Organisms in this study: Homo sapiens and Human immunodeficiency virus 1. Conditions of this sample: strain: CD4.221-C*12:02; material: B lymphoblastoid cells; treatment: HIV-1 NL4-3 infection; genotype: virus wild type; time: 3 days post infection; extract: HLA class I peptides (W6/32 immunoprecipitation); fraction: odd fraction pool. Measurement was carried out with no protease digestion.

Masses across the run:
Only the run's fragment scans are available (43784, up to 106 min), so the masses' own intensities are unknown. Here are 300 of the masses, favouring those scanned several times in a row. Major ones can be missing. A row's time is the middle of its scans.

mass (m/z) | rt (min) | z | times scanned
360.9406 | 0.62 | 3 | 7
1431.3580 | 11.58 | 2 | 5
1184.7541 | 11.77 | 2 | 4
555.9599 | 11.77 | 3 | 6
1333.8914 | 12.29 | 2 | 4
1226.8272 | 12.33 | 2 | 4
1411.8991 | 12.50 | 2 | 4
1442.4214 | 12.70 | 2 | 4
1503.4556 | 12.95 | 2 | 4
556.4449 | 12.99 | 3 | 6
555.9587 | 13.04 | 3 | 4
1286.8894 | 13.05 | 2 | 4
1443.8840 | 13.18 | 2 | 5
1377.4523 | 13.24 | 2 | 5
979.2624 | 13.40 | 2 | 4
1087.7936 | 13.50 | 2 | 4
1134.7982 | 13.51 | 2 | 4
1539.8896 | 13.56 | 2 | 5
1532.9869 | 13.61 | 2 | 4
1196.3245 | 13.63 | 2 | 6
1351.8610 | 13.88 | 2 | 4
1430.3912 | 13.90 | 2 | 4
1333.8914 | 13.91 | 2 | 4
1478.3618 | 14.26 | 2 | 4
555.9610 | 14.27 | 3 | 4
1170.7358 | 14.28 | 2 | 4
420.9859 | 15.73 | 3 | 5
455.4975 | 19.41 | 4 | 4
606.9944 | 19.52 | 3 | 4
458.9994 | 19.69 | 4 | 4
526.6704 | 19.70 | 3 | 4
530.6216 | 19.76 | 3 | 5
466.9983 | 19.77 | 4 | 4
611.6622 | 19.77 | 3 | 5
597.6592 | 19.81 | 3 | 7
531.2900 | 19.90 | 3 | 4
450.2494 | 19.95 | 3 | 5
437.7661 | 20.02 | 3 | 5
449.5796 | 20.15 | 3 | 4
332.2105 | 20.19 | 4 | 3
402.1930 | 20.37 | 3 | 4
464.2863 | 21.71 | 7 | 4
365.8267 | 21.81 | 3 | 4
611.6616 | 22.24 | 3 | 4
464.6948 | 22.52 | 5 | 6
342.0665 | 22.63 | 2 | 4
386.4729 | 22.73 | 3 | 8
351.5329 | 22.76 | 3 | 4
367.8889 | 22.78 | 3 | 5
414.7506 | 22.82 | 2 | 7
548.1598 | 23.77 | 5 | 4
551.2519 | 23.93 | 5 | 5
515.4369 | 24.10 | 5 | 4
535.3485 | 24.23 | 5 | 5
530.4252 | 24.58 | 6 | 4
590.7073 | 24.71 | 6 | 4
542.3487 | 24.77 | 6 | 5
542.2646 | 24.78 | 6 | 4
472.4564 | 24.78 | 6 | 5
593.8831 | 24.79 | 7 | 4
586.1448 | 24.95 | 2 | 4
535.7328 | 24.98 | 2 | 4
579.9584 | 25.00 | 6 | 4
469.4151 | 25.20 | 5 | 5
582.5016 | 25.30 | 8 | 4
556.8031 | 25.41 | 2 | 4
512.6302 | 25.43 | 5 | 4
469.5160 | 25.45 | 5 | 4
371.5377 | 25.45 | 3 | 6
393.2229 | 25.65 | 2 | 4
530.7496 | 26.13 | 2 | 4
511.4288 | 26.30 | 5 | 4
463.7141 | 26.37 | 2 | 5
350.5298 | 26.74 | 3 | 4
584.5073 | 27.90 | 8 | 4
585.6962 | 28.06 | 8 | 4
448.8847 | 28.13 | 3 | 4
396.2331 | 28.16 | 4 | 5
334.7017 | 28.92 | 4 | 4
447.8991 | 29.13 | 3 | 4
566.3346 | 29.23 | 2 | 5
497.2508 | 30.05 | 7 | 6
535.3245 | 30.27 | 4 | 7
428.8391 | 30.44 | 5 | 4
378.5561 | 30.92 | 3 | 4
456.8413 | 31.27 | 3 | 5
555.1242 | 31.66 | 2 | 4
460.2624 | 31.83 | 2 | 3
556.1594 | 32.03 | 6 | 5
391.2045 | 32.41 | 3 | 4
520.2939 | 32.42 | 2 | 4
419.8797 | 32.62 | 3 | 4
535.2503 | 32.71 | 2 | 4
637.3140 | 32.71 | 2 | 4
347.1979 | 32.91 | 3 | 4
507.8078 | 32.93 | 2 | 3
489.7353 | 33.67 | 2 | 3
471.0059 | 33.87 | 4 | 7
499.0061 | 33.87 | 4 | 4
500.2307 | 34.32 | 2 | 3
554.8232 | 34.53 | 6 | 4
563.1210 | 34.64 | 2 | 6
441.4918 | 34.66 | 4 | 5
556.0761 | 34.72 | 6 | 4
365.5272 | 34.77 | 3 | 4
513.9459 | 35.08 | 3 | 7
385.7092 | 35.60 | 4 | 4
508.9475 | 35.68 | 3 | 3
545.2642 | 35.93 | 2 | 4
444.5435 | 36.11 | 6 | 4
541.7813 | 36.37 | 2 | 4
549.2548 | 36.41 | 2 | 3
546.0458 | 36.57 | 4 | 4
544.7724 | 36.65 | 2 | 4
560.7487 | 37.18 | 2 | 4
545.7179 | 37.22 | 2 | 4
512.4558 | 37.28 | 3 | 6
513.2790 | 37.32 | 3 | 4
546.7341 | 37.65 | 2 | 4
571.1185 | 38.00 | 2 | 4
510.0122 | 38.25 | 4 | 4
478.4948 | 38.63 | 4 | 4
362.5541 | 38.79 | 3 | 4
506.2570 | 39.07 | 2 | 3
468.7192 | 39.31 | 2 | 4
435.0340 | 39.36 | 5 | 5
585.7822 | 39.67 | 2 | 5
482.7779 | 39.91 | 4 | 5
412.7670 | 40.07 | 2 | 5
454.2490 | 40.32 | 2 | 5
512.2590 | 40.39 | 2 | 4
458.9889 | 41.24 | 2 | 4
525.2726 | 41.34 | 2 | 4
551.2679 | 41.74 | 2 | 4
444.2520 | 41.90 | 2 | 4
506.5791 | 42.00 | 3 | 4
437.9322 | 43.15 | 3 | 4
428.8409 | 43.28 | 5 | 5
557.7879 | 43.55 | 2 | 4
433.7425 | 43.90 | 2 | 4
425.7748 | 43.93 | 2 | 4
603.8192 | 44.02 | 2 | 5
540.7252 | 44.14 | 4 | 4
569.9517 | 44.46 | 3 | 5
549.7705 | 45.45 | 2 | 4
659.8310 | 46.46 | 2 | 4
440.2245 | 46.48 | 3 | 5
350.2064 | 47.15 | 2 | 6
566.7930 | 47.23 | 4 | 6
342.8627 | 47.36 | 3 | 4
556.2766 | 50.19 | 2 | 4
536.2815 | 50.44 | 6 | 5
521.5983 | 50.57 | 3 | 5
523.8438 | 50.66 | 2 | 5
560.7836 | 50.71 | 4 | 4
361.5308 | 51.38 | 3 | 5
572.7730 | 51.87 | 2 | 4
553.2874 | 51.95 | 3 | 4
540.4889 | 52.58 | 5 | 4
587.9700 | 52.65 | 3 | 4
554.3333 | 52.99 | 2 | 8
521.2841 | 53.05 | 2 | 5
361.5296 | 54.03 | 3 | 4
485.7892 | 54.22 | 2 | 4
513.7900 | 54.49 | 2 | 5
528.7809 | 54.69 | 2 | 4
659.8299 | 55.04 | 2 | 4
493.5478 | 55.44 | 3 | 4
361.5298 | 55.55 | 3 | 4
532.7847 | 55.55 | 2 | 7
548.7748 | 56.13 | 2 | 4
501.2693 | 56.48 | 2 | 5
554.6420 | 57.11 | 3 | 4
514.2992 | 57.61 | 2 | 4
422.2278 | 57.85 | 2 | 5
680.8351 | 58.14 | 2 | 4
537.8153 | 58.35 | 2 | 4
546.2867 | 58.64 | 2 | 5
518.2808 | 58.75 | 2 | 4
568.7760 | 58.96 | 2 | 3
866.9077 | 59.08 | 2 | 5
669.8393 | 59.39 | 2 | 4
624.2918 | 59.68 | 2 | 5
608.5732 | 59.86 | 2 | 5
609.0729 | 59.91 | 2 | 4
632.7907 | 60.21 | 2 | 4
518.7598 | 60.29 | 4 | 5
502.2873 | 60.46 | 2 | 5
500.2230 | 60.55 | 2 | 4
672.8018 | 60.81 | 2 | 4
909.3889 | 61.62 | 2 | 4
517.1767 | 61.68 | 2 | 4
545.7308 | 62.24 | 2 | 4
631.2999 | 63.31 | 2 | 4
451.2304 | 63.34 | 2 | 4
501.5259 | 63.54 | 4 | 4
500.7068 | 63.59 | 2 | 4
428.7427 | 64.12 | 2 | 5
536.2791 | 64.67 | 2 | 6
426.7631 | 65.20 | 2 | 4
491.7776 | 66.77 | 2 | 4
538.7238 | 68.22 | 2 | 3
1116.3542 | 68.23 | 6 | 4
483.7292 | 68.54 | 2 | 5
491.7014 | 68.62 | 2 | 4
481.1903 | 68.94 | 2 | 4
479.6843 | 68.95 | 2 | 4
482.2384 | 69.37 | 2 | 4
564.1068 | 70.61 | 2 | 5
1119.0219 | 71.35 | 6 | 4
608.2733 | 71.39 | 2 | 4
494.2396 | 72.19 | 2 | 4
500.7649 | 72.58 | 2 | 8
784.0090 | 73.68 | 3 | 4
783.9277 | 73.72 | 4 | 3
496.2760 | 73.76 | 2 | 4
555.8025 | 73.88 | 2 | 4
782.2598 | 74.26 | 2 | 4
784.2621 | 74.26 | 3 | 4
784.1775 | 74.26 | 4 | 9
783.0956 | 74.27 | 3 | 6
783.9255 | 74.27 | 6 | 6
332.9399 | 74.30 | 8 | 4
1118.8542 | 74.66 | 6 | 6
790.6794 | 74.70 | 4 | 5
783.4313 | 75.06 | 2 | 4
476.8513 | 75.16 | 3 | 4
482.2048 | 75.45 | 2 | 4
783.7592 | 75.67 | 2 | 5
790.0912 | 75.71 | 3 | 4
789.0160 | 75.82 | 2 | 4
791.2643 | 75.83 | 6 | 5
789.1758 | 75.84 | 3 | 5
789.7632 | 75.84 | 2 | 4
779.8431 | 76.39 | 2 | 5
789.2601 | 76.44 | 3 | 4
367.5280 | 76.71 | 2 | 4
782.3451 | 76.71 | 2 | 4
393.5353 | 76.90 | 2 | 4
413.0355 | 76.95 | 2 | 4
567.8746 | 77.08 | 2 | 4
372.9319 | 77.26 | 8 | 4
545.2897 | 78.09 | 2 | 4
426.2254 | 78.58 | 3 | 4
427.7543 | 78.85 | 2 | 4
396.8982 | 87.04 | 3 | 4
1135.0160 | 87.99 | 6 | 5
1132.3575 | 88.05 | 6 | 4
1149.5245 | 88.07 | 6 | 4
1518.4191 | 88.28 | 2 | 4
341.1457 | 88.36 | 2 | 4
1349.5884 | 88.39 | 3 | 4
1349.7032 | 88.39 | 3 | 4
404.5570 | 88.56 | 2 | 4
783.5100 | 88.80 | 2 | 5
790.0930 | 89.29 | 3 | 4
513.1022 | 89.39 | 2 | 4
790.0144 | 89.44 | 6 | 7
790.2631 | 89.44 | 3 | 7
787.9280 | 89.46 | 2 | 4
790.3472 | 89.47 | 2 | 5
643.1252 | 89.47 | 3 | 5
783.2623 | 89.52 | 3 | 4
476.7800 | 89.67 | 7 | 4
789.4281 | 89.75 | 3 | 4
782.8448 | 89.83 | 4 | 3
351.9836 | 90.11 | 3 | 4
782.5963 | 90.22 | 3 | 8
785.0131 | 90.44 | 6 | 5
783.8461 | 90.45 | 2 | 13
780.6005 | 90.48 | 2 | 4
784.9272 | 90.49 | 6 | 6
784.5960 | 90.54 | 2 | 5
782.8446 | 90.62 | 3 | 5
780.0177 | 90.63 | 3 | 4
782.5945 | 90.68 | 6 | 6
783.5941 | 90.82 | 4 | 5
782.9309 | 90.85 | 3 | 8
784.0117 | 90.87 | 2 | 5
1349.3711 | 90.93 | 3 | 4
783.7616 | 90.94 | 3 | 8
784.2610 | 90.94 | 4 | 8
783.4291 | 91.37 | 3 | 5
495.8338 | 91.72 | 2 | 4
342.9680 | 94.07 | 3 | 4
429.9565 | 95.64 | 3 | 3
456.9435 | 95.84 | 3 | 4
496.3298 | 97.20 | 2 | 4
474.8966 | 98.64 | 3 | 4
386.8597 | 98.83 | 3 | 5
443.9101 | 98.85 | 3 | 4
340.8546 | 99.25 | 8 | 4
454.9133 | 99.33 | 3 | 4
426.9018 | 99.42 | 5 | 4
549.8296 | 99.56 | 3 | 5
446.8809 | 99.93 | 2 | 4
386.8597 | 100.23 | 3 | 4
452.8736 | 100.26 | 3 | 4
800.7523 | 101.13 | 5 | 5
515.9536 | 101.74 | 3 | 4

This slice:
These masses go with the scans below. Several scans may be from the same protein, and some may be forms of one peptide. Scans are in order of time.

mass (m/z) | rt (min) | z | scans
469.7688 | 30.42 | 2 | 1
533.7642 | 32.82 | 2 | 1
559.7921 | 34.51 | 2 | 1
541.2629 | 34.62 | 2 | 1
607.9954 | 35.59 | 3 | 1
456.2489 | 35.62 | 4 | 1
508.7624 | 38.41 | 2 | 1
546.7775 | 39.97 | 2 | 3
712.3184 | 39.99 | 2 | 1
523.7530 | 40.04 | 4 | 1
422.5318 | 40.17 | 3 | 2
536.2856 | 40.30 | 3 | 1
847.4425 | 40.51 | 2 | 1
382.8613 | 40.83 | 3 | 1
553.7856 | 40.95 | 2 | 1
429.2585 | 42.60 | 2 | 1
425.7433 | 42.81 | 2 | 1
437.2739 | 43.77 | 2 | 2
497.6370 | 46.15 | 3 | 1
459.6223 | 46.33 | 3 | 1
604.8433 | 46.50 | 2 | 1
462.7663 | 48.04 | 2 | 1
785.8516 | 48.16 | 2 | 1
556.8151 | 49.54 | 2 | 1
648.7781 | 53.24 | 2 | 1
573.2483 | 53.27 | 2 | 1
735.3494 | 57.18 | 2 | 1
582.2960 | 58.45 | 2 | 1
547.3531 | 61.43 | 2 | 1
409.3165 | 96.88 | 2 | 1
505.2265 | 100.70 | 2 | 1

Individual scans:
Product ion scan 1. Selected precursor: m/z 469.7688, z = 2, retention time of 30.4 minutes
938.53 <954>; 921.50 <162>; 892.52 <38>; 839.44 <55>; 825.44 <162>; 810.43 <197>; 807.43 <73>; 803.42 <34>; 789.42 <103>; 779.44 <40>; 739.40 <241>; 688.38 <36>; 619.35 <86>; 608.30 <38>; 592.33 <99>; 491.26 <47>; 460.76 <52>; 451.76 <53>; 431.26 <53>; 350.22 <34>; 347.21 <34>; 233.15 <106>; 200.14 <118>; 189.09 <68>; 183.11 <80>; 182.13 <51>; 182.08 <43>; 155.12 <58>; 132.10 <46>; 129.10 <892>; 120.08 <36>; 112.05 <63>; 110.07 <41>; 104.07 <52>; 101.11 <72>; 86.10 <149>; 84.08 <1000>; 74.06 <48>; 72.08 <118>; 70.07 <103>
Putative peptide: KAFSGKSTL
Posterior probability: 75%
Alternatives: KAFGSKSTL, probability 15%
More than one peptide fits the precursor and some of the fragments.
Ion assignments (best match):
- imm T, 74.06
- imm K-NH3, 84.08
- imm L/I, 86.10
- a1, 101.11
- imm F, 120.08
- y1, 132.10
- b2-H2O, 182.13
- b2-NH3, 183.11
- b2, 200.14
- y2, 233.15
- b3, 347.21
- parent-H2O 2+, 460.76
- b5, 491.26
- y6, 592.33
- b6, 619.35
- b7-H2O, 688.38
- y7, 739.40
- a8, 779.44
- b8-H2O, 789.42
- b8, 807.43
- y8, 810.43
- parent, 938.53

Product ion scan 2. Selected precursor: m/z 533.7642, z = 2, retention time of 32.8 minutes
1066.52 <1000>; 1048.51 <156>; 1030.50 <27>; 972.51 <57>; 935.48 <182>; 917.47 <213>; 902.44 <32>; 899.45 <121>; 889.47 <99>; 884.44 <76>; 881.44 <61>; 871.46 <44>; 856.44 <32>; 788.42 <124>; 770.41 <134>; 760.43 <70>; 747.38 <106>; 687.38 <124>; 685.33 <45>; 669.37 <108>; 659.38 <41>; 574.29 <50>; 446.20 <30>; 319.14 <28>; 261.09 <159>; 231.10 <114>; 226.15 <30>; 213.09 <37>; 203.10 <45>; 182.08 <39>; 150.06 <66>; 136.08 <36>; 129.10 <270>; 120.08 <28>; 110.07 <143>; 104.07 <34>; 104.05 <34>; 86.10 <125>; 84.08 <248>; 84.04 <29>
Putative peptide: SSRDKLTEM
Posterior probability: 98%
Ion assignments:
- imm E-H2O, 84.04
- imm K-NH3, 84.08
- imm L/I, 86.10
- imm M, 104.05
- y1, 150.06
- y2-H2O, 261.09
- b4, 446.20
- b5, 574.29
- a6, 659.38
- b6-H2O, 669.37
- b6, 687.38
- a7, 760.43
- b7-H2O, 770.41
- b7, 788.42
- a8, 889.47
- b8-H2O, 899.45
- b8, 917.47
- parent, 1066.52

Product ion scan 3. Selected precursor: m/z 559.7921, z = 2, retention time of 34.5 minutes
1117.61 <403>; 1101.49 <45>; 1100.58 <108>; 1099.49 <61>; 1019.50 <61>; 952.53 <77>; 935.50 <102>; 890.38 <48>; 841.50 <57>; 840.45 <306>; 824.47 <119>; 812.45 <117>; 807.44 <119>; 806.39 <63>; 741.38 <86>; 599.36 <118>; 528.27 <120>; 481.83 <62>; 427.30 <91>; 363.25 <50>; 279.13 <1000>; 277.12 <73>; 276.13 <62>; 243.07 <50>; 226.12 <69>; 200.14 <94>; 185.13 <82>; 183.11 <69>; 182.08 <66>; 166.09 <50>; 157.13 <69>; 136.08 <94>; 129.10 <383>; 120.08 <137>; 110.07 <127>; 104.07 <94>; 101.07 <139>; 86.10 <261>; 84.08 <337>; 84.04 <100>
Putative peptide: IAQPHHGVPY
Posterior probability: 99%
Ion assignments:
- imm Q-NH3, 84.04
- imm L/I, 86.10
- imm Q, 101.07
- imm H, 110.07
- imm Y, 136.08
- a2, 157.13
- y1, 182.08
- b2, 185.13
- y2, 279.13
- internal PHHGV, 528.27
- b7, 741.38
- y7, 806.39
- a8, 812.45
- b8, 840.45

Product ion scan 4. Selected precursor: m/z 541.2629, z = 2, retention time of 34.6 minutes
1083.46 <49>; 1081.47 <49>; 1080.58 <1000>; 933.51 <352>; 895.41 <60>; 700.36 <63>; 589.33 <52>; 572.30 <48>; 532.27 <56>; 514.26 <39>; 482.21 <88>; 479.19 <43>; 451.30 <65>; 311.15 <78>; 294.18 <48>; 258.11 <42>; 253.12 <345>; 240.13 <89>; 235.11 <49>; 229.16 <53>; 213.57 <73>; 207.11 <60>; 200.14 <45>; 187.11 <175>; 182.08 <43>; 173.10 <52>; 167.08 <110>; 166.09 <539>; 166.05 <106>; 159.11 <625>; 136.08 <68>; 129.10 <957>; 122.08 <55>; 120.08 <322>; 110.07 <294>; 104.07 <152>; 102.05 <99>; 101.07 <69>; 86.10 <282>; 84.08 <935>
Putative peptide: SVKEQQESF
Posterior probability: 99%
Ion assignments:
- imm K-NH3, 84.08
- imm Q, 101.07
- imm E, 102.05
- imm F, 120.08
- a2, 159.11
- y1, 166.09
- b2, 187.11
- y2-H2O, 235.11
- y2, 253.12
- internal KEQQ, 514.26
- b5, 572.30
- b6, 700.36
- y7, 895.41

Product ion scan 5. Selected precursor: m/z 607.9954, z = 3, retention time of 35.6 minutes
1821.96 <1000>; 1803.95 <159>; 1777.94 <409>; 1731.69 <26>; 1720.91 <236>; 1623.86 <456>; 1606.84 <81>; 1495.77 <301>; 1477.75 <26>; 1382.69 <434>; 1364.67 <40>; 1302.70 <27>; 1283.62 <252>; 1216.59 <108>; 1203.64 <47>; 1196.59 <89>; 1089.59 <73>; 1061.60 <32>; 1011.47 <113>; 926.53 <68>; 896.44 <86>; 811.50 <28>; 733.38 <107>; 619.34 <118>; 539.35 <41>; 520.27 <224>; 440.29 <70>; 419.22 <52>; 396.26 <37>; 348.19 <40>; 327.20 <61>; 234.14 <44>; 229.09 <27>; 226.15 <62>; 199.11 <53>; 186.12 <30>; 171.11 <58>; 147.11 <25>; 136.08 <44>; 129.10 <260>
Putative peptide: TPKIVSGKDYNVTANSK
Posterior probability: 99%
Ion assignments:
- y1-H2O, 129.10
- imm Y, 136.08
- y1, 147.11
- a2, 171.11
- internal GK, 186.12
- b2, 199.11
- internal PK, 226.15
- y2, 234.14
- b3, 327.20
- y3, 348.19
- y4, 419.22
- b4, 440.29
- y5, 520.27
- b5, 539.35
- y6, 619.34
- y7, 733.38
- b8, 811.50
- y8, 896.44
- b9, 926.53
- y9, 1011.47
- a10, 1061.60
- b10, 1089.59
- y11, 1196.59
- b11, 1203.64
- y12, 1283.62
- b12, 1302.70
- y13-H2O, 1364.67
- y13, 1382.69
- y14-H2O, 1477.75
- y14, 1495.77
- y15-NH3, 1606.84
- y15, 1623.86
- y16, 1720.91
- parent, 1821.96

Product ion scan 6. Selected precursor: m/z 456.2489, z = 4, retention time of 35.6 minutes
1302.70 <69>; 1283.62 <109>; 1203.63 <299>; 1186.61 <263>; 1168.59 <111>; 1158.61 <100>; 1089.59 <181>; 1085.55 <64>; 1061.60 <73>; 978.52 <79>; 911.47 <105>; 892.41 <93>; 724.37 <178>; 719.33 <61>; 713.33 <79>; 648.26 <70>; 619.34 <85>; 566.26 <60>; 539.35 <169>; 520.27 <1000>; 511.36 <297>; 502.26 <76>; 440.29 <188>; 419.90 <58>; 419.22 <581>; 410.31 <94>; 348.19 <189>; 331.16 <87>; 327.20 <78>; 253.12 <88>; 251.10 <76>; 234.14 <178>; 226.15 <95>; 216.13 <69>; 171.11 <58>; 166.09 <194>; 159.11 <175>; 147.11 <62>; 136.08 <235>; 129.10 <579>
The same neutral mass as scan 5, in a different charge state and at about the same time. Recurring here: scan 5's b12, y1, y2, y3, y4, y5, y6 and y12.
Putative peptide: TPKIVSGKDYNVTANSK
Posterior probability: 99%
Ion assignments:
- y1-H2O, 129.10
- imm Y, 136.08
- y1, 147.11
- y3-NH3 2+, 166.09
- a2, 171.11
- y2-H2O, 216.13
- internal PK, 226.15
- y2, 234.14
- b3, 327.20
- y3-NH3, 331.16
- y3, 348.19
- y4, 419.22
- b4, 440.29
- y5-H2O, 502.26
- a5, 511.36
- y5, 520.27
- b5, 539.35
- y6, 619.34
- a10, 1061.60
- b10, 1089.59
- b11-NH3, 1186.61
- b11, 1203.63
- y12, 1283.62
- b12, 1302.70

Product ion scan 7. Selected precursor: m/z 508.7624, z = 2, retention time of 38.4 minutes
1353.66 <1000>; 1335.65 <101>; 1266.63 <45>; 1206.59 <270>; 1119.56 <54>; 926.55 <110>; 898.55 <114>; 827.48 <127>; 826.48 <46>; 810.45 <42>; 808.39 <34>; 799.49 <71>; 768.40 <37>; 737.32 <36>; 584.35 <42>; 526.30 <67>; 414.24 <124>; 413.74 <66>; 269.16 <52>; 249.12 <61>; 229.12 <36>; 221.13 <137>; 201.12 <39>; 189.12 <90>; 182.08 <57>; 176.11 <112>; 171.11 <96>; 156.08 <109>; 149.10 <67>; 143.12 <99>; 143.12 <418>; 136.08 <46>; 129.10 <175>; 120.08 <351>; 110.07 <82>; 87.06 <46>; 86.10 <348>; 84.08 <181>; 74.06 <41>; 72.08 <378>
Putative peptide: FTNQGTVIH
Posterior probability: 98%
Ion assignments:
- imm V, 72.08
- imm T, 74.06
- imm L/I, 86.10
- imm N, 87.06
- imm H, 110.07
- imm F, 120.08
- y1, 156.08
- a2, 221.13
- b2, 249.12
- y2, 269.16
- y5, 526.30
- y7, 768.40

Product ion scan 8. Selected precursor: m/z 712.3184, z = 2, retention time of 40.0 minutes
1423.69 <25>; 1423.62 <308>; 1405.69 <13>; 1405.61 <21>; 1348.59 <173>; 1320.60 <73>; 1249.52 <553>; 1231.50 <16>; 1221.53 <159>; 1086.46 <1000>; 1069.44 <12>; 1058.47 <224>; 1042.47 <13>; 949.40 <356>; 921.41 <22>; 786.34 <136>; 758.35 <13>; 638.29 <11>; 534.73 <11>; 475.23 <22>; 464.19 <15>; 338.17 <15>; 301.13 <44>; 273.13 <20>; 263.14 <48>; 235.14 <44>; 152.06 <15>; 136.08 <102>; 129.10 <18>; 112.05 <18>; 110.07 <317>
Putative peptide: RYYSSEYHYVG
Posterior probability: 99%
Ion assignments:
- imm H, 110.07
- imm Y, 136.08
- internal YV-CO, 235.14
- internal YV, 263.14
- internal YH-CO, 273.13
- internal YH, 301.13
- y3, 338.17
- internal YHY, 464.19
- y4, 475.23
- b8-H2O 2+, 534.73
- y5, 638.29
- a6, 758.35
- b6, 786.34
- a7, 921.41
- b7, 949.40
- a8, 1058.47
- b8-NH3, 1069.44
- b8, 1086.46
- a9, 1221.53
- b9, 1249.52
- a10, 1320.60
- b10, 1348.59
- parent, 1423.62

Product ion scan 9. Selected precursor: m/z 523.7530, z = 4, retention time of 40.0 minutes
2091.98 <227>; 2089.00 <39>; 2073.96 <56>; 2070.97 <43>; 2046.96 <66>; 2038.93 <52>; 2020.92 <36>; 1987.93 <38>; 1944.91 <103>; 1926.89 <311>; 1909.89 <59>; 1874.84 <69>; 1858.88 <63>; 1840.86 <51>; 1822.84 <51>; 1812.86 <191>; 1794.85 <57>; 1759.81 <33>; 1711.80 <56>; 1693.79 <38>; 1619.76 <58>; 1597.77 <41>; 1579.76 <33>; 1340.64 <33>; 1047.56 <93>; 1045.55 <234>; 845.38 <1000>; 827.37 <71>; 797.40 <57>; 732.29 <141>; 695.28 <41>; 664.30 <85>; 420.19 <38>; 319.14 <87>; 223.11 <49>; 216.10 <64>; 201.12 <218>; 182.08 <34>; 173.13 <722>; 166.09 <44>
Putative peptide: SQEKYSNRLYKYDHNF
Posterior probability: 90%
Ion assignments:
- y1, 166.09
- b2, 216.10
- y5, 695.28
- y12, 1619.76
- b14-H2O, 1794.85
- b14, 1812.86
- y14-H2O, 1858.88
- b15-NH3, 1909.89
- b15, 1926.89
- y15-NH3, 1987.93
- parent, 2091.98

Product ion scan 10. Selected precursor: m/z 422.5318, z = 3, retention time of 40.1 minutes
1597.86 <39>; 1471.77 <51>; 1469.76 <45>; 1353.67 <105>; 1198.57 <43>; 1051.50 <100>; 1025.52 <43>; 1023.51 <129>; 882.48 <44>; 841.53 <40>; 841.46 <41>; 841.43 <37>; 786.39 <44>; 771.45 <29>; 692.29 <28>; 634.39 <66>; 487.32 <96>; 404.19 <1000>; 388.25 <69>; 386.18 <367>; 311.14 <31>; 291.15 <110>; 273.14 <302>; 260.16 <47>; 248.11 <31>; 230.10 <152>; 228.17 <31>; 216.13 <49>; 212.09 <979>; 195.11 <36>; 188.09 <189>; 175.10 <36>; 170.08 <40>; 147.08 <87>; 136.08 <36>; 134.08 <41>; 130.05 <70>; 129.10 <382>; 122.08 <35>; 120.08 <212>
Putative peptide: none found

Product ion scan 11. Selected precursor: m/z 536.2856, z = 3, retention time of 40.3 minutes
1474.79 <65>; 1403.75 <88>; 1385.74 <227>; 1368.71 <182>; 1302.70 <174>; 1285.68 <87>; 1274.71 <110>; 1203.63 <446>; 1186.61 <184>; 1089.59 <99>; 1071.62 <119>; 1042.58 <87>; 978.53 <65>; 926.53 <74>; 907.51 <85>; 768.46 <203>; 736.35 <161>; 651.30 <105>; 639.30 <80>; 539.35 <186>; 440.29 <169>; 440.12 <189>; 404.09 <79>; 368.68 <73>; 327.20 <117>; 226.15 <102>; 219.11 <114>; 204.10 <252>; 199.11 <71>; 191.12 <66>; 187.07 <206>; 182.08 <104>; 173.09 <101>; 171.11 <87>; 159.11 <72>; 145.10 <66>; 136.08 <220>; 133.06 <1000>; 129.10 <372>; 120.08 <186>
Relative to scan 5, the neutral mass is about 215.13 Da lighter. Shared peaks include that scan's b2, b3, b4, b5, b9, b10, b11 and b12. Moved by the same mass: that scan's y3 to 133.06 (y1 here), y4 to 204.10 (y2 here).
Putative peptide: TPKIVSGKDYNVTAN
Posterior probability: 99%
Ion assignments:
- y1, 133.06
- imm Y, 136.08
- internal TA-CO, 145.10
- a2, 171.11
- internal TA, 173.09
- y2-NH3, 187.07
- b2, 199.11
- y2, 204.10
- internal PK, 226.15
- b3, 327.20
- b4, 440.29
- b5, 539.35
- b9, 926.53
- b10, 1089.59
- b11-NH3, 1186.61
- b11, 1203.63
- a12, 1274.71
- b12-NH3, 1285.68
- b12, 1302.70
- b13-H2O, 1385.74
- b13, 1403.75
- b14, 1474.79

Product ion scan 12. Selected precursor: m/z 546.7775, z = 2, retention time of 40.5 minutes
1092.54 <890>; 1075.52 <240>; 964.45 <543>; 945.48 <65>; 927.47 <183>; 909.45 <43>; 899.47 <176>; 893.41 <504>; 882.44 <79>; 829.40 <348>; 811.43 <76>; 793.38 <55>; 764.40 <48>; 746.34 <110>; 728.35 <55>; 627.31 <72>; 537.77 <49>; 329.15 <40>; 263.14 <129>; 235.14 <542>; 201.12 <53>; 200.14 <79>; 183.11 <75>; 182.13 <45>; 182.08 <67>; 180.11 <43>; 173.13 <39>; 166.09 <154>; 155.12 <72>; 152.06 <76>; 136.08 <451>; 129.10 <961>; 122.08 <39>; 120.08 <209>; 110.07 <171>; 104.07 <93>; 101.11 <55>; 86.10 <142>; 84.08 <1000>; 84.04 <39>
Putative peptide: KAFSRSSYF
Posterior probability: 99%
Ion assignments:
- imm K-NH3, 84.08
- a1, 101.11
- imm F, 120.08
- imm Y, 136.08
- y1, 166.09
- b2-H2O, 182.13
- b2-NH3, 183.11
- b2, 200.14
- y2, 329.15
- parent-H2O 2+, 537.77
- y6, 746.34
- b7, 764.40
- y7, 893.41
- a8, 899.47
- b8-H2O, 909.45
- b8, 927.47
- y8, 964.45
- parent, 1092.54

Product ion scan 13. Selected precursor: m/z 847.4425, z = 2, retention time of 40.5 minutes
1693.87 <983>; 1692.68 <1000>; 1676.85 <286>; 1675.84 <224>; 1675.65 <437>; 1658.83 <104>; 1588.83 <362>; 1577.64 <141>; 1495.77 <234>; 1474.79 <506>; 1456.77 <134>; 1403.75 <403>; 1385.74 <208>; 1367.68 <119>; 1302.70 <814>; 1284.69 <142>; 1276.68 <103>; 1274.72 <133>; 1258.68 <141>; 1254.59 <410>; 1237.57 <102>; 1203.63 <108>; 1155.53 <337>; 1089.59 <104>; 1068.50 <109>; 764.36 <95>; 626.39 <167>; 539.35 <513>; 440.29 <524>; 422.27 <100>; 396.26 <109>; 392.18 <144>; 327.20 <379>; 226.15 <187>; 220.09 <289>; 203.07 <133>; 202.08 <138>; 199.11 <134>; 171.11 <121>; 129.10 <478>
Relative to scan 11, this peptide measures about 87.04 Da heavier. Recurring here: that scan's b3, b4, b5, b10, b11, b12, b13 and b14. Moved by the same mass: that scan's y1 to 220.09 (y2 here).
Putative peptide: TPKIVSGKDYNVTANS
Posterior probability: 99%
Ion assignments:
- a2, 171.11
- b2, 199.11
- y2-H2O, 202.08
- y2-NH3, 203.07
- y2, 220.09
- internal PK, 226.15
- b3, 327.20
- y4, 392.18
- b4-H2O, 422.27
- b4, 440.29
- b5, 539.35
- b6, 626.39
- y10, 1068.50
- b10, 1089.59
- y11, 1155.53
- b11, 1203.63
- y12-NH3, 1237.57
- y12, 1254.59
- a12, 1274.72
- b12-H2O, 1284.69
- b12, 1302.70
- y13, 1367.68
- b13-H2O, 1385.74
- b13, 1403.75
- b14-H2O, 1456.77
- b14, 1474.79
- y14, 1495.77
- b15, 1588.83
- parent, 1693.87

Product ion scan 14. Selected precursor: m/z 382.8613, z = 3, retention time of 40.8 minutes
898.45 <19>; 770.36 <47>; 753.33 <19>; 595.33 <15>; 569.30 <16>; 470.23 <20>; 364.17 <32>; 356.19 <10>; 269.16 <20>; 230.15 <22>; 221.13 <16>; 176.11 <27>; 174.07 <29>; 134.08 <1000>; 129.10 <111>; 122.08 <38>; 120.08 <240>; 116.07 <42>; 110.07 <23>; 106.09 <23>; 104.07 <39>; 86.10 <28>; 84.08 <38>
Putative peptide: KTFPTMKM[+15.9949]F
Posterior probability: 45%
Alternatives: KTFPTM[+15.9949]KMF, probability 45%
These differ only in where the modification sits.
Ion assignments (best match):
- imm K-NH3, 84.08
- imm F, 120.08
- b2, 230.15
- y6-NH3, 753.33
- y6, 770.36

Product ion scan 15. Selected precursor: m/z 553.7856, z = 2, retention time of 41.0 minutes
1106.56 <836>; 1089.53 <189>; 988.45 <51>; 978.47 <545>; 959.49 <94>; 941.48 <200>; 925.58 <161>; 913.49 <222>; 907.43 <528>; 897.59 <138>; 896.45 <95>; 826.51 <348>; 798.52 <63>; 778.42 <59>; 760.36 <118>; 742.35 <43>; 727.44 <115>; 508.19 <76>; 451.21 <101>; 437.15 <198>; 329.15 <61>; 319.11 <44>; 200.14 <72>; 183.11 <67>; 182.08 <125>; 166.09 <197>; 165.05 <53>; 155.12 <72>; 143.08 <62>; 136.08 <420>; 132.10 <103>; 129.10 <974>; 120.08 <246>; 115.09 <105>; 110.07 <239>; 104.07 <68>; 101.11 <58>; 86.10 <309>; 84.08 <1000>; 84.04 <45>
Putative peptide: KAFSRSTYF
Posterior probability: 99%
Ion assignments:
- imm K-NH3, 84.08
- a1, 101.11
- imm F, 120.08
- imm Y, 136.08
- y1, 166.09
- b2-NH3, 183.11
- b2, 200.14
- y2, 329.15
- y6-H2O, 742.35
- y6, 760.36
- b7, 778.42
- y7, 907.43
- a8, 913.49
- b8, 941.48
- y8, 978.47
- parent, 1106.56

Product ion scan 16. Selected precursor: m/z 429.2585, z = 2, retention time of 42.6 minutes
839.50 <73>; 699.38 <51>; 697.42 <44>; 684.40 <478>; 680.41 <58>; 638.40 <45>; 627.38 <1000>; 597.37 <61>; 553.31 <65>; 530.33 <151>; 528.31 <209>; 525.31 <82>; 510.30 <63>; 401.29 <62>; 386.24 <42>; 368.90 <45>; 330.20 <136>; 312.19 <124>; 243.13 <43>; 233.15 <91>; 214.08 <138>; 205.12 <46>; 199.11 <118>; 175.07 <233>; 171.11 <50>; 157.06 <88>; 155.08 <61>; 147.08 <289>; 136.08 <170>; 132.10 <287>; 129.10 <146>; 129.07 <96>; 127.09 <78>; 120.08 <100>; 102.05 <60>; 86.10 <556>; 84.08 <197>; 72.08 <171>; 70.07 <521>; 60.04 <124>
Putative peptide: AAKASVPTI
Posterior probability: 80%
Alternatives: KQTAVPTI, probability 5%
More than one peptide fits the precursor and some of the fragments.
Ion assignments (best match):
- imm S, 60.04
- imm P, 70.07
- imm V, 72.08
- imm K-NH3, 84.08
- imm L/I, 86.10
- y1, 132.10
- y2, 233.15
- y3-H2O, 312.19
- y3, 330.20
- internal KASV, 386.24
- b6-H2O, 510.30
- b6, 528.31
- y7-H2O, 697.42

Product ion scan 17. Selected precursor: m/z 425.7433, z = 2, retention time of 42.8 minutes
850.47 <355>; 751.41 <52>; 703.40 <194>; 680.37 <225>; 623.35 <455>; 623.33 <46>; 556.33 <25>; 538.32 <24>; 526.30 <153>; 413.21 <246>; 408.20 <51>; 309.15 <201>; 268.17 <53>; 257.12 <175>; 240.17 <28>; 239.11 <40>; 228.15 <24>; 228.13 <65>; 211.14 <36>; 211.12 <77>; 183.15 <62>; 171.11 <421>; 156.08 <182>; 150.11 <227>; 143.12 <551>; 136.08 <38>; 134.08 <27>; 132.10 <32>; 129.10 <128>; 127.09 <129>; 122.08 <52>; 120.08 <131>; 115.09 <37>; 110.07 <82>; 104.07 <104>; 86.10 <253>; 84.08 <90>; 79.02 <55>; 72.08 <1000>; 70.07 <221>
Putative peptide: VAGPLGVTH
Posterior probability: 99%
Ion assignments:
- imm P, 70.07
- imm V, 72.08
- imm L/I, 86.10
- imm H, 110.07
- a2, 143.12
- y1, 156.08
- b2, 171.11
- internal PL-CO, 183.15
- internal PL, 211.14
- b3, 228.13
- y2-H2O, 239.11
- y2, 257.12
- internal GPL, 268.17
- y4, 413.21
- y5, 526.30
- y6, 623.35
- y7, 680.37
- y8, 751.41

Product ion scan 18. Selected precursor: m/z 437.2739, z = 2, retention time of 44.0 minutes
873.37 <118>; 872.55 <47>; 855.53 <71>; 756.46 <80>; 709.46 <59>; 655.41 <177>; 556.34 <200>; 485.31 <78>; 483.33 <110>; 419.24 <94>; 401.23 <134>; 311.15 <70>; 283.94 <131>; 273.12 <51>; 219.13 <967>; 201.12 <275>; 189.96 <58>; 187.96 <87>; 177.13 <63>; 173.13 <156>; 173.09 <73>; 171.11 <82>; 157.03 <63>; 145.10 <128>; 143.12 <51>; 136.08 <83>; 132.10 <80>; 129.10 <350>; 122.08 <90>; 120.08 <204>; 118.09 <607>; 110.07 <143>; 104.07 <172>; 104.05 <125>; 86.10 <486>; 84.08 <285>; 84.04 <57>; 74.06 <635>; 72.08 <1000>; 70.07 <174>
Putative peptide: TAKAIAVTV
Posterior probability: 95%
Ion assignments:
- imm V, 72.08
- a1, 74.06
- imm K-NH3, 84.08
- imm L/I, 86.10
- y1, 118.09
- internal AV-CO, 143.12
- a2, 145.10
- internal AV, 171.11
- b2, 173.09
- y2-H2O, 201.12
- y2, 219.13
- b5, 485.31
- b6, 556.34
- b7, 655.41
- b8, 756.46

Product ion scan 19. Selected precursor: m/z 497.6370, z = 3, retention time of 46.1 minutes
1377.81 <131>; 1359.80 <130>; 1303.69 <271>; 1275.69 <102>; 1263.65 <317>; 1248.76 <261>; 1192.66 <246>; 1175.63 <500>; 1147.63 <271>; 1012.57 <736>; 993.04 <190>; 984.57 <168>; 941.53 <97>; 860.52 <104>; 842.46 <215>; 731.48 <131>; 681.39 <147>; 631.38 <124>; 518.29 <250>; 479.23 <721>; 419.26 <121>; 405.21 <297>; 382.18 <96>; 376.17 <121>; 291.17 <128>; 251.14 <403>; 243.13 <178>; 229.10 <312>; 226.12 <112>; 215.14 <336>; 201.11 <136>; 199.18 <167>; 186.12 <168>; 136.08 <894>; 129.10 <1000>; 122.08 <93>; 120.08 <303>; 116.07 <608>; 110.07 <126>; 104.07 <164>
Putative peptide: IETKKFLLIGKSN
Posterior probability: 90%
Ion assignments:
- imm F, 120.08
- a2, 215.14
- b2, 243.13
- y5-NH3 2+, 251.14
- y4, 405.21
- y5, 518.29
- y6, 631.38
- b7, 860.52
- y11, 1248.76
- y12-H2O, 1359.80
- y12, 1377.81

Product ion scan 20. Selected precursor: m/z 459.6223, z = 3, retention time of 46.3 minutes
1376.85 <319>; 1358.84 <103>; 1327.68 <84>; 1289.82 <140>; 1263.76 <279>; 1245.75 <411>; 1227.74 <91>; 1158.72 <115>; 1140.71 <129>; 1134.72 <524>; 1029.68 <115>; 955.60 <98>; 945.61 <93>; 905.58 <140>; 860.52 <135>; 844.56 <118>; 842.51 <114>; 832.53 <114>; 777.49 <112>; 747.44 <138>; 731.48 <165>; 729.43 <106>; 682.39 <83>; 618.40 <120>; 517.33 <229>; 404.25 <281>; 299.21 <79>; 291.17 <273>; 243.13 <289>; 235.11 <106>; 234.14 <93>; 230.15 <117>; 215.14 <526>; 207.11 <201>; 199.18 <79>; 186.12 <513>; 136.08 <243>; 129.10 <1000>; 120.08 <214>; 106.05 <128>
Against scan 19, the neutral mass is about 114.04 Da lighter. Recurring here: that scan's b2 and b7. Shifted by that mass: scan 19's y4 to 291.17 (y3 here), y5 to 404.25 (y4 here), y6 to 517.33 (y5 here), y11 to 1134.72 (y10 here), y12 to 1263.76 (y11 here).
Putative peptide: IETKKFLLIGKS
Posterior probability: 99%
Ion assignments:
- y1, 106.05
- imm F, 120.08
- internal GK, 186.12
- a2, 215.14
- internal TK, 230.15
- y2, 234.14
- b2, 243.13
- y3, 291.17
- internal IGK, 299.21
- y4, 404.25
- y5, 517.33
- b6-H2O, 729.43
- b6, 747.44
- y7, 777.49
- a7, 832.53
- b7-H2O, 842.51
- b7, 860.52
- y8, 905.58
- b8-H2O, 955.60
- y10, 1134.72
- y11-H2O, 1245.75
- y11, 1263.76
- parent, 1376.85

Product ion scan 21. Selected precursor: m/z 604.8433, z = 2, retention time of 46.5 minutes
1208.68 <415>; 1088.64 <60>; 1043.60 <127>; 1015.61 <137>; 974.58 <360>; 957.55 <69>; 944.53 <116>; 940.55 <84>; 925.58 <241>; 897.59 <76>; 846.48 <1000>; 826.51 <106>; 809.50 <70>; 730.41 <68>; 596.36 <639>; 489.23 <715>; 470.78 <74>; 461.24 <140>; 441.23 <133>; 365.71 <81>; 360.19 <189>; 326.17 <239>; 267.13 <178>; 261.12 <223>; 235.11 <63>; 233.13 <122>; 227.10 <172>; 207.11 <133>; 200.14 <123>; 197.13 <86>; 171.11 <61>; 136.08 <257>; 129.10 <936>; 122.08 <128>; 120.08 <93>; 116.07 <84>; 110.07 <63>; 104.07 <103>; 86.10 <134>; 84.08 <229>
Putative peptide: YAKPTRLNVF
Posterior probability: 90%
Ion assignments:
- imm K-NH3, 84.08
- imm L/I, 86.10
- imm F, 120.08
- imm Y, 136.08
- a2, 207.11
- b2, 235.11
- y7, 846.48
- b8, 944.53
- y8-NH3, 957.55
- y8, 974.58
- a9, 1015.61
- b9, 1043.60
- parent, 1208.68

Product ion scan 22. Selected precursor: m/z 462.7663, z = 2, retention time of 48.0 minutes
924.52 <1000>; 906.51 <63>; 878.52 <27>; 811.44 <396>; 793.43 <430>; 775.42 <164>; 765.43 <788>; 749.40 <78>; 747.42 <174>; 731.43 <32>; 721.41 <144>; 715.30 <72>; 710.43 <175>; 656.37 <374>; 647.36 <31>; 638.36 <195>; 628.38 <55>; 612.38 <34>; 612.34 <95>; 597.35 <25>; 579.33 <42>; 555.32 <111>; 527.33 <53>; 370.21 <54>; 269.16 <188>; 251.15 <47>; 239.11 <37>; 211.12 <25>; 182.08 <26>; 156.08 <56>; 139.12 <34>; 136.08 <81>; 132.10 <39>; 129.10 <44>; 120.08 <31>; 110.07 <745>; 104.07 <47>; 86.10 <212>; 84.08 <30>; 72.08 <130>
Putative peptide: VDRAITHL
Posterior probability: 99%
Ion assignments:
- imm V, 72.08
- imm L/I, 86.10
- imm H, 110.07
- y1, 132.10
- internal TH-CO, 211.12
- internal TH, 239.11
- y2-H2O, 251.15
- y2, 269.16
- y3, 370.21
- a5, 527.33
- b5, 555.32
- a6, 628.38
- b6-H2O, 638.36
- b6, 656.37
- y6, 710.43
- a7, 765.43
- b7-H2O, 775.42
- b7, 793.43
- parent, 924.52

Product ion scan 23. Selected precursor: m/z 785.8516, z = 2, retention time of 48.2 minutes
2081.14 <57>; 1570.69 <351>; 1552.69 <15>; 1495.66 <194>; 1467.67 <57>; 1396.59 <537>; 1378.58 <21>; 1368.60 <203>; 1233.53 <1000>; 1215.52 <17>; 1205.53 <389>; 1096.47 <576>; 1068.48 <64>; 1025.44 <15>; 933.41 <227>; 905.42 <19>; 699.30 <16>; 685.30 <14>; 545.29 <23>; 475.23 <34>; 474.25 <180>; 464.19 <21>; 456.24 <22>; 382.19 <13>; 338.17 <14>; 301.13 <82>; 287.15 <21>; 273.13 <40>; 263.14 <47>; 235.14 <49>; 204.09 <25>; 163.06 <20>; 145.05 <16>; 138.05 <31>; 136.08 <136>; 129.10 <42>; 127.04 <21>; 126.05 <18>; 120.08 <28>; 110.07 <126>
Compared with scan 8, this peptide measures about 147.07 Da heavier. Recurring here: that scan's y3 and y4. Moved by the same mass: that scan's b6 to 933.41 (b7 here), b7 to 1096.47 (b8 here), b8 to 1233.53 (b9 here), b9 to 1396.59 (b10 here), b10 to 1495.66 (b11 here).
Putative peptide: FRYYSSEYHYVG
Posterior probability: 90%
Ion assignments:
- imm H, 110.07
- imm F, 120.08
- imm Y, 136.08
- internal YV-CO, 235.14
- internal YV, 263.14
- internal YH-CO, 273.13
- b2-NH3, 287.15
- internal YH, 301.13
- y3, 338.17
- internal YHY, 464.19
- y4, 475.23
- a7, 905.42
- b7, 933.41
- a8, 1068.48
- b8, 1096.47
- a9, 1205.53
- b9-H2O, 1215.52
- b9, 1233.53
- a10, 1368.60
- b10-H2O, 1378.58
- b10, 1396.59
- a11, 1467.67
- b11, 1495.66
- parent, 1570.69

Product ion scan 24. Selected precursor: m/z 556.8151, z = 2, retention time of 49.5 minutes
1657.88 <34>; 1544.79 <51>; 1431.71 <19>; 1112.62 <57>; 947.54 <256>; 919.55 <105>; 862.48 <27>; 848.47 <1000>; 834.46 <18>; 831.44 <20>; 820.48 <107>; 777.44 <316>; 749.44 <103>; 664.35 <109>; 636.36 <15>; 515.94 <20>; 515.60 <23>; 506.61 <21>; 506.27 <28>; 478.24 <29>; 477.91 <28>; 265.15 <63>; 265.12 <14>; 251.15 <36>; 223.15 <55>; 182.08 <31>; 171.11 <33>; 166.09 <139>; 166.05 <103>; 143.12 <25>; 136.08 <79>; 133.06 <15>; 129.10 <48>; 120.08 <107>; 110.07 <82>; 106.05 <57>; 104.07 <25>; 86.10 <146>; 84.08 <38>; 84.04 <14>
Putative peptide: HIRQELAVF
Posterior probability: 99%
Ion assignments:
- imm E-H2O, 84.04
- imm L/I, 86.10
- imm H, 110.07
- imm F, 120.08
- internal AV-CO, 143.12
- y1, 166.09
- internal AV, 171.11
- a2, 223.15
- b2, 251.15
- y2, 265.15
- a5, 636.36
- b5, 664.35
- a6, 749.44
- b6, 777.44
- a7, 820.48
- b7-NH3, 831.44
- b7, 848.47
- y7, 862.48
- a8, 919.55
- b8, 947.54
- parent, 1112.62

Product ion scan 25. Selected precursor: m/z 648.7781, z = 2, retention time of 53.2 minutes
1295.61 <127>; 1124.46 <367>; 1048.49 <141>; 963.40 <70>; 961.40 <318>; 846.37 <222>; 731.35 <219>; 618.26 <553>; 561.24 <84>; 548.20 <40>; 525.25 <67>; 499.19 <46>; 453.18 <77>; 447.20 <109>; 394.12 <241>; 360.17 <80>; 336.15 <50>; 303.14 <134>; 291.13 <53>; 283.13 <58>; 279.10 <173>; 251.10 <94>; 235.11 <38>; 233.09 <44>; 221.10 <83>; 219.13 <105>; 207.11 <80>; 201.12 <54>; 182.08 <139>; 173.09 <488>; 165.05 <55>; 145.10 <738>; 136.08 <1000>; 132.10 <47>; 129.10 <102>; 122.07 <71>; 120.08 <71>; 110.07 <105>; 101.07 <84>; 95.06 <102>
Putative peptide: TAYDDLGNSGHF
Posterior probability: 99%
Ion assignments:
- imm H, 110.07
- imm F, 120.08
- imm Y, 136.08
- a2, 145.10
- b2, 173.09
- internal AY-CO, 207.11
- internal AY, 235.11
- internal YD-CO, 251.10
- internal YD, 279.10
- y2, 303.14
- b3, 336.15
- y3, 360.17
- internal YDD, 394.12
- y4, 447.20
- b5-H2O, 548.20
- y5, 561.24
- y6, 618.26
- y7, 731.35
- y8, 846.37
- y9, 961.40
- y10, 1124.46

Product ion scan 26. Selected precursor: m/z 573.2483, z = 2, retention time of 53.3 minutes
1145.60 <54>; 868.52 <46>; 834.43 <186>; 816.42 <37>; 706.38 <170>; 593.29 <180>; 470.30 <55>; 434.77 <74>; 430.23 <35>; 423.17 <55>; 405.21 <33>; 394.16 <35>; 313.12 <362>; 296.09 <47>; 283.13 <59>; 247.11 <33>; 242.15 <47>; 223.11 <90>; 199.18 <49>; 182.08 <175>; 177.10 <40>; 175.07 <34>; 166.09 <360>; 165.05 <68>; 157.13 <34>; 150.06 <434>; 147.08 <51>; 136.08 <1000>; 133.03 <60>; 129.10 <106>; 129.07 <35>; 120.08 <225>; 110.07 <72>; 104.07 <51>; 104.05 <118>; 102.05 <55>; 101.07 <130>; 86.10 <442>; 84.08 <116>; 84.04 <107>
Putative peptide: none found

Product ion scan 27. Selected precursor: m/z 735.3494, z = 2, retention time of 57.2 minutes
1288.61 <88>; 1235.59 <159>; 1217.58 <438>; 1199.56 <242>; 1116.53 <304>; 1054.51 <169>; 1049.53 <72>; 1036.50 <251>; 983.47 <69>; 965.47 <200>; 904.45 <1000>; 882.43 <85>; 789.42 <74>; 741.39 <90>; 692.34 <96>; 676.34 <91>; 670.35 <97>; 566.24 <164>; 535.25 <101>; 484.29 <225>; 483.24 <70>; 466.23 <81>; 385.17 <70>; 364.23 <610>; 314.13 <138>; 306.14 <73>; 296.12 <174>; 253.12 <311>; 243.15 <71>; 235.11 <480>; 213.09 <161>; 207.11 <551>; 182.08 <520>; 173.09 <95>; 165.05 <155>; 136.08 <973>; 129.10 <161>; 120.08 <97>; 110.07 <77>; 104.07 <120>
Putative peptide: YAADVRLDPDTAY
Posterior probability: 99%
Ion assignments:
- imm Y, 136.08
- internal TA, 173.09
- y1, 182.08
- a2, 207.11
- internal DP, 213.09
- b2, 235.11
- y2, 253.12
- internal PDT-H2O, 296.12
- b3, 306.14
- internal PDT, 314.13
- internal PDTA, 385.17
- internal DVRL, 484.29
- y5, 566.24
- b6, 676.34
- b7, 789.42
- b8, 904.45
- y9, 1049.53
- b10, 1116.53
- b11-H2O, 1199.56
- b11, 1217.58
- y11, 1235.59
- b12, 1288.61

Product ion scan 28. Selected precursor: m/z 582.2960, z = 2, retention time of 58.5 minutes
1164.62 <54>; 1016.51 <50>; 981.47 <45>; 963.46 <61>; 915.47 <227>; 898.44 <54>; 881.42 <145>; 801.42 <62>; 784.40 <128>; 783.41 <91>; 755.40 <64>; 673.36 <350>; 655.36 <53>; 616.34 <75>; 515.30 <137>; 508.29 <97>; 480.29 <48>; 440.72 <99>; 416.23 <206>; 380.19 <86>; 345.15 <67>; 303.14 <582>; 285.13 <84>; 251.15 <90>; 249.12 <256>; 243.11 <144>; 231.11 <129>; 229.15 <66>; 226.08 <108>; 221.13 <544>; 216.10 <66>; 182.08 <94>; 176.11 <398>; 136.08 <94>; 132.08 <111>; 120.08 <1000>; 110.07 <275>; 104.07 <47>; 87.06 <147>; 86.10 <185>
Compared with scan 7, this peptide measures about 147.07 Da heavier. Shared peaks include scan 7's b2. Moved by the same mass: scan 7's y1 to 303.14 (y2 here), y2 to 416.23 (y3 here), y5 to 673.36 (y6 here), y7 to 915.47 (y8 here).
Putative peptide: FTNQGTVIHF
Posterior probability: 99%
Ion assignments:
- imm L/I, 86.10
- imm N, 87.06
- imm H, 110.07
- imm F, 120.08
- internal TN, 216.10
- a2, 221.13
- b2-H2O, 231.11
- internal NQ, 243.11
- b2, 249.12
- internal IH, 251.15
- y2-H2O, 285.13
- y2, 303.14
- b3-H2O, 345.15
- y3, 416.23
- y4, 515.30
- y5, 616.34
- y6-H2O, 655.36
- y6, 673.36
- y7-H2O, 783.41
- y7-NH3, 784.40
- y7, 801.42
- y8-NH3, 898.44
- y8, 915.47
- b9-NH3, 981.47
- y9, 1016.51

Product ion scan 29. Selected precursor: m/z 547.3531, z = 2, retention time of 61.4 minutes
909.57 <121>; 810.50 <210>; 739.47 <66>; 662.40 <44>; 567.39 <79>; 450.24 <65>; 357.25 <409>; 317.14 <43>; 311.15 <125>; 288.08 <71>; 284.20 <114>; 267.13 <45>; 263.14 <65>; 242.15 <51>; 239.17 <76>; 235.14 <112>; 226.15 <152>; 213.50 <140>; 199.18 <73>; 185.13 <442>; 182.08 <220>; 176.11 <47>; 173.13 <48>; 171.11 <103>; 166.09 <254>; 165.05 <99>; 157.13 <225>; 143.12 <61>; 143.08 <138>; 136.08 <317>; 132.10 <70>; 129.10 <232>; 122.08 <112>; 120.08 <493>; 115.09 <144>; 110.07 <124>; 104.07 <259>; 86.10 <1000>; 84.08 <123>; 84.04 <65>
Putative peptide: IAVAATPIPKL
Posterior probability: 99%
Ion assignments:
- imm K-NH3, 84.08
- imm L/I, 86.10
- internal AA-CO, 115.09
- y1, 132.10
- internal AA, 143.08
- internal AV-CO, 143.12
- a2, 157.13
- internal AV, 171.11
- b2, 185.13
- internal PK, 226.15
- internal AVA, 242.15
- b3, 284.20
- y3, 357.25
- y5, 567.39
- y7, 739.47
- y8, 810.50
- y9, 909.57

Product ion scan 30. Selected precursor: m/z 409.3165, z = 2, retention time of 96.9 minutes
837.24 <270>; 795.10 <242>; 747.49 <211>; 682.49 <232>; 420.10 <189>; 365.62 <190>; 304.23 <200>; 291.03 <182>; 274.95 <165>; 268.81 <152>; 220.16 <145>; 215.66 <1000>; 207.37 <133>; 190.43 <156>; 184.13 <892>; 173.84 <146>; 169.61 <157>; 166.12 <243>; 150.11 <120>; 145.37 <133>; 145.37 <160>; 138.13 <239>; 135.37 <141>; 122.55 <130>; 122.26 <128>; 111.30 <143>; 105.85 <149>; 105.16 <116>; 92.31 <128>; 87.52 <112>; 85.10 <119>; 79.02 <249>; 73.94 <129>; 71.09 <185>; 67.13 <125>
Putative peptide: unidentified

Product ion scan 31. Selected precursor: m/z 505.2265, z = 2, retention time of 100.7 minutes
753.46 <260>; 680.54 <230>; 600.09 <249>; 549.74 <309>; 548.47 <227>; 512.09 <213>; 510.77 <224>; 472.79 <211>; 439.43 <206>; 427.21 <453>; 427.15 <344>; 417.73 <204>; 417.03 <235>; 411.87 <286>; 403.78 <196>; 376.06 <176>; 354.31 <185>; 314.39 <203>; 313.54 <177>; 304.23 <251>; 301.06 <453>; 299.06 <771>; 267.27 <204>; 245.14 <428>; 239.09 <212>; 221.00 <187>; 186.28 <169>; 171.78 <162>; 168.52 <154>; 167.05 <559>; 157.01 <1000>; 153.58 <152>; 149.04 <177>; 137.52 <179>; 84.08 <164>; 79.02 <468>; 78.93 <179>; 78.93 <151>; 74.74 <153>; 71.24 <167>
Putative peptide: no peptide assigned

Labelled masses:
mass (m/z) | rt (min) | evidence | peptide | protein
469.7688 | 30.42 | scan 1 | KAFSGKSTL (uncertain) | -
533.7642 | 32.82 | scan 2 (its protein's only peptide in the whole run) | SSRDKLTEM | FUNDC2 (rests on one peptide)
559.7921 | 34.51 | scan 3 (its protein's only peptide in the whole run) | IAQPHHGVPY | DLGAP5 (rests on one peptide)
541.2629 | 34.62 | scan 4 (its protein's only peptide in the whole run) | SVKEQQESF | MTCL2 (rests on one peptide)
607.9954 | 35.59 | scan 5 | TPKIVSGKDYNVTANSK | LDHA
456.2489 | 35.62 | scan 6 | TPKIVSGKDYNVTANSK | LDHA
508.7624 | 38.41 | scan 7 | FTNQGTVIH | BTF3
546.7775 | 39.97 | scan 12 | KAFSRSSYF | ZNF627
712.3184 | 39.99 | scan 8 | RYYSSEYHYVG | CTSC
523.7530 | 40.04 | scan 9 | SQEKYSNRLYKYDHNF | CTSC
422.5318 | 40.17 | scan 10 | unassigned | -
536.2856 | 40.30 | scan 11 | TPKIVSGKDYNVTAN | LDHA
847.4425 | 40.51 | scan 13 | TPKIVSGKDYNVTANS | LDHA
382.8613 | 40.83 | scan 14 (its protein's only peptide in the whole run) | KTFPTMKM[+15.9949]F (site uncertain) | DXO (rests on one peptide)
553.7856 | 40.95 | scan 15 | KAFSRSTYF | ZNF627
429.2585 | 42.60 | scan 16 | AAKASVPTI (uncertain) | TLN1, if the peptide is right
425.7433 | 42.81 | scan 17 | VAGPLGVTH | PPAN
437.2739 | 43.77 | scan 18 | TAKAIAVTV | TLN1
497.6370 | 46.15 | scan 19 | IETKKFLLIGKSN | IL7R
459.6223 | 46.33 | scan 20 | IETKKFLLIGKS | IL7R
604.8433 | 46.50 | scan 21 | YAKPTRLNVF | HNRNPL
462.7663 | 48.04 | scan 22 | VDRAITHL | HNRNPL
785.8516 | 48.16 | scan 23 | FRYYSSEYHYVG | CTSC
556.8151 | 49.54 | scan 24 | HIRQELAVF | TLN1
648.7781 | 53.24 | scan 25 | TAYDDLGNSGHF | CTSC
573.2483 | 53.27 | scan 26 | unassigned | -
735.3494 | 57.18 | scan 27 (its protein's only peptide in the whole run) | YAADVRLDPDTAY | TRIM68 (rests on one peptide)
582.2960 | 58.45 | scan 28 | FTNQGTVIHF | BTF3
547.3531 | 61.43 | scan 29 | IAVAATPIPKL | CTSC
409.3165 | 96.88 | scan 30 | unassigned | -
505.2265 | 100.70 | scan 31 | unassigned | -

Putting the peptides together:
- Scans 5, 6, 11 and 13: 3 peptides of L-lactate dehydrogenase A chain (LDHA, P00338). These scans cover residues 74-90 of its 332 residues.
- Scans 7 and 28: 2 peptides of Transcription factor BTF3 (BTF3, P20290). These scans cover residues 109-118 of its 206 residues.
- Scans 8, 9, 23, 25 and 29: 5 peptides of Dipeptidyl peptidase 1 (CTSC, P53634). These scans cover residues 73-84, 159-174, 338-349 and 453-463 of its 463 residues.
- Scans 12 and 15: 2 peptides of Zinc finger protein 627 (ZNF627, Q7L945). These scans cover residues 398-406 and 426-434 of its 461 residues.
- Scans 18 and 24: 2 peptides of Talin-1 (TLN1, Q9Y490). These scans cover residues 1860-1868 and 2152-2160 of its 2541 residues. Scan 16 may belong here too.
- Scans 19 and 20: 2 peptides of Interleukin-7 receptor subunit alpha (IL7R, P16871). These scans cover residues 94-106 of its 459 residues.
- Scans 21 and 22: 2 peptides of Heterogeneous nuclear ribonucleoprotein L (HNRNPL, P14866). These scans cover residues 267-276 and 432-439 of its 589 residues.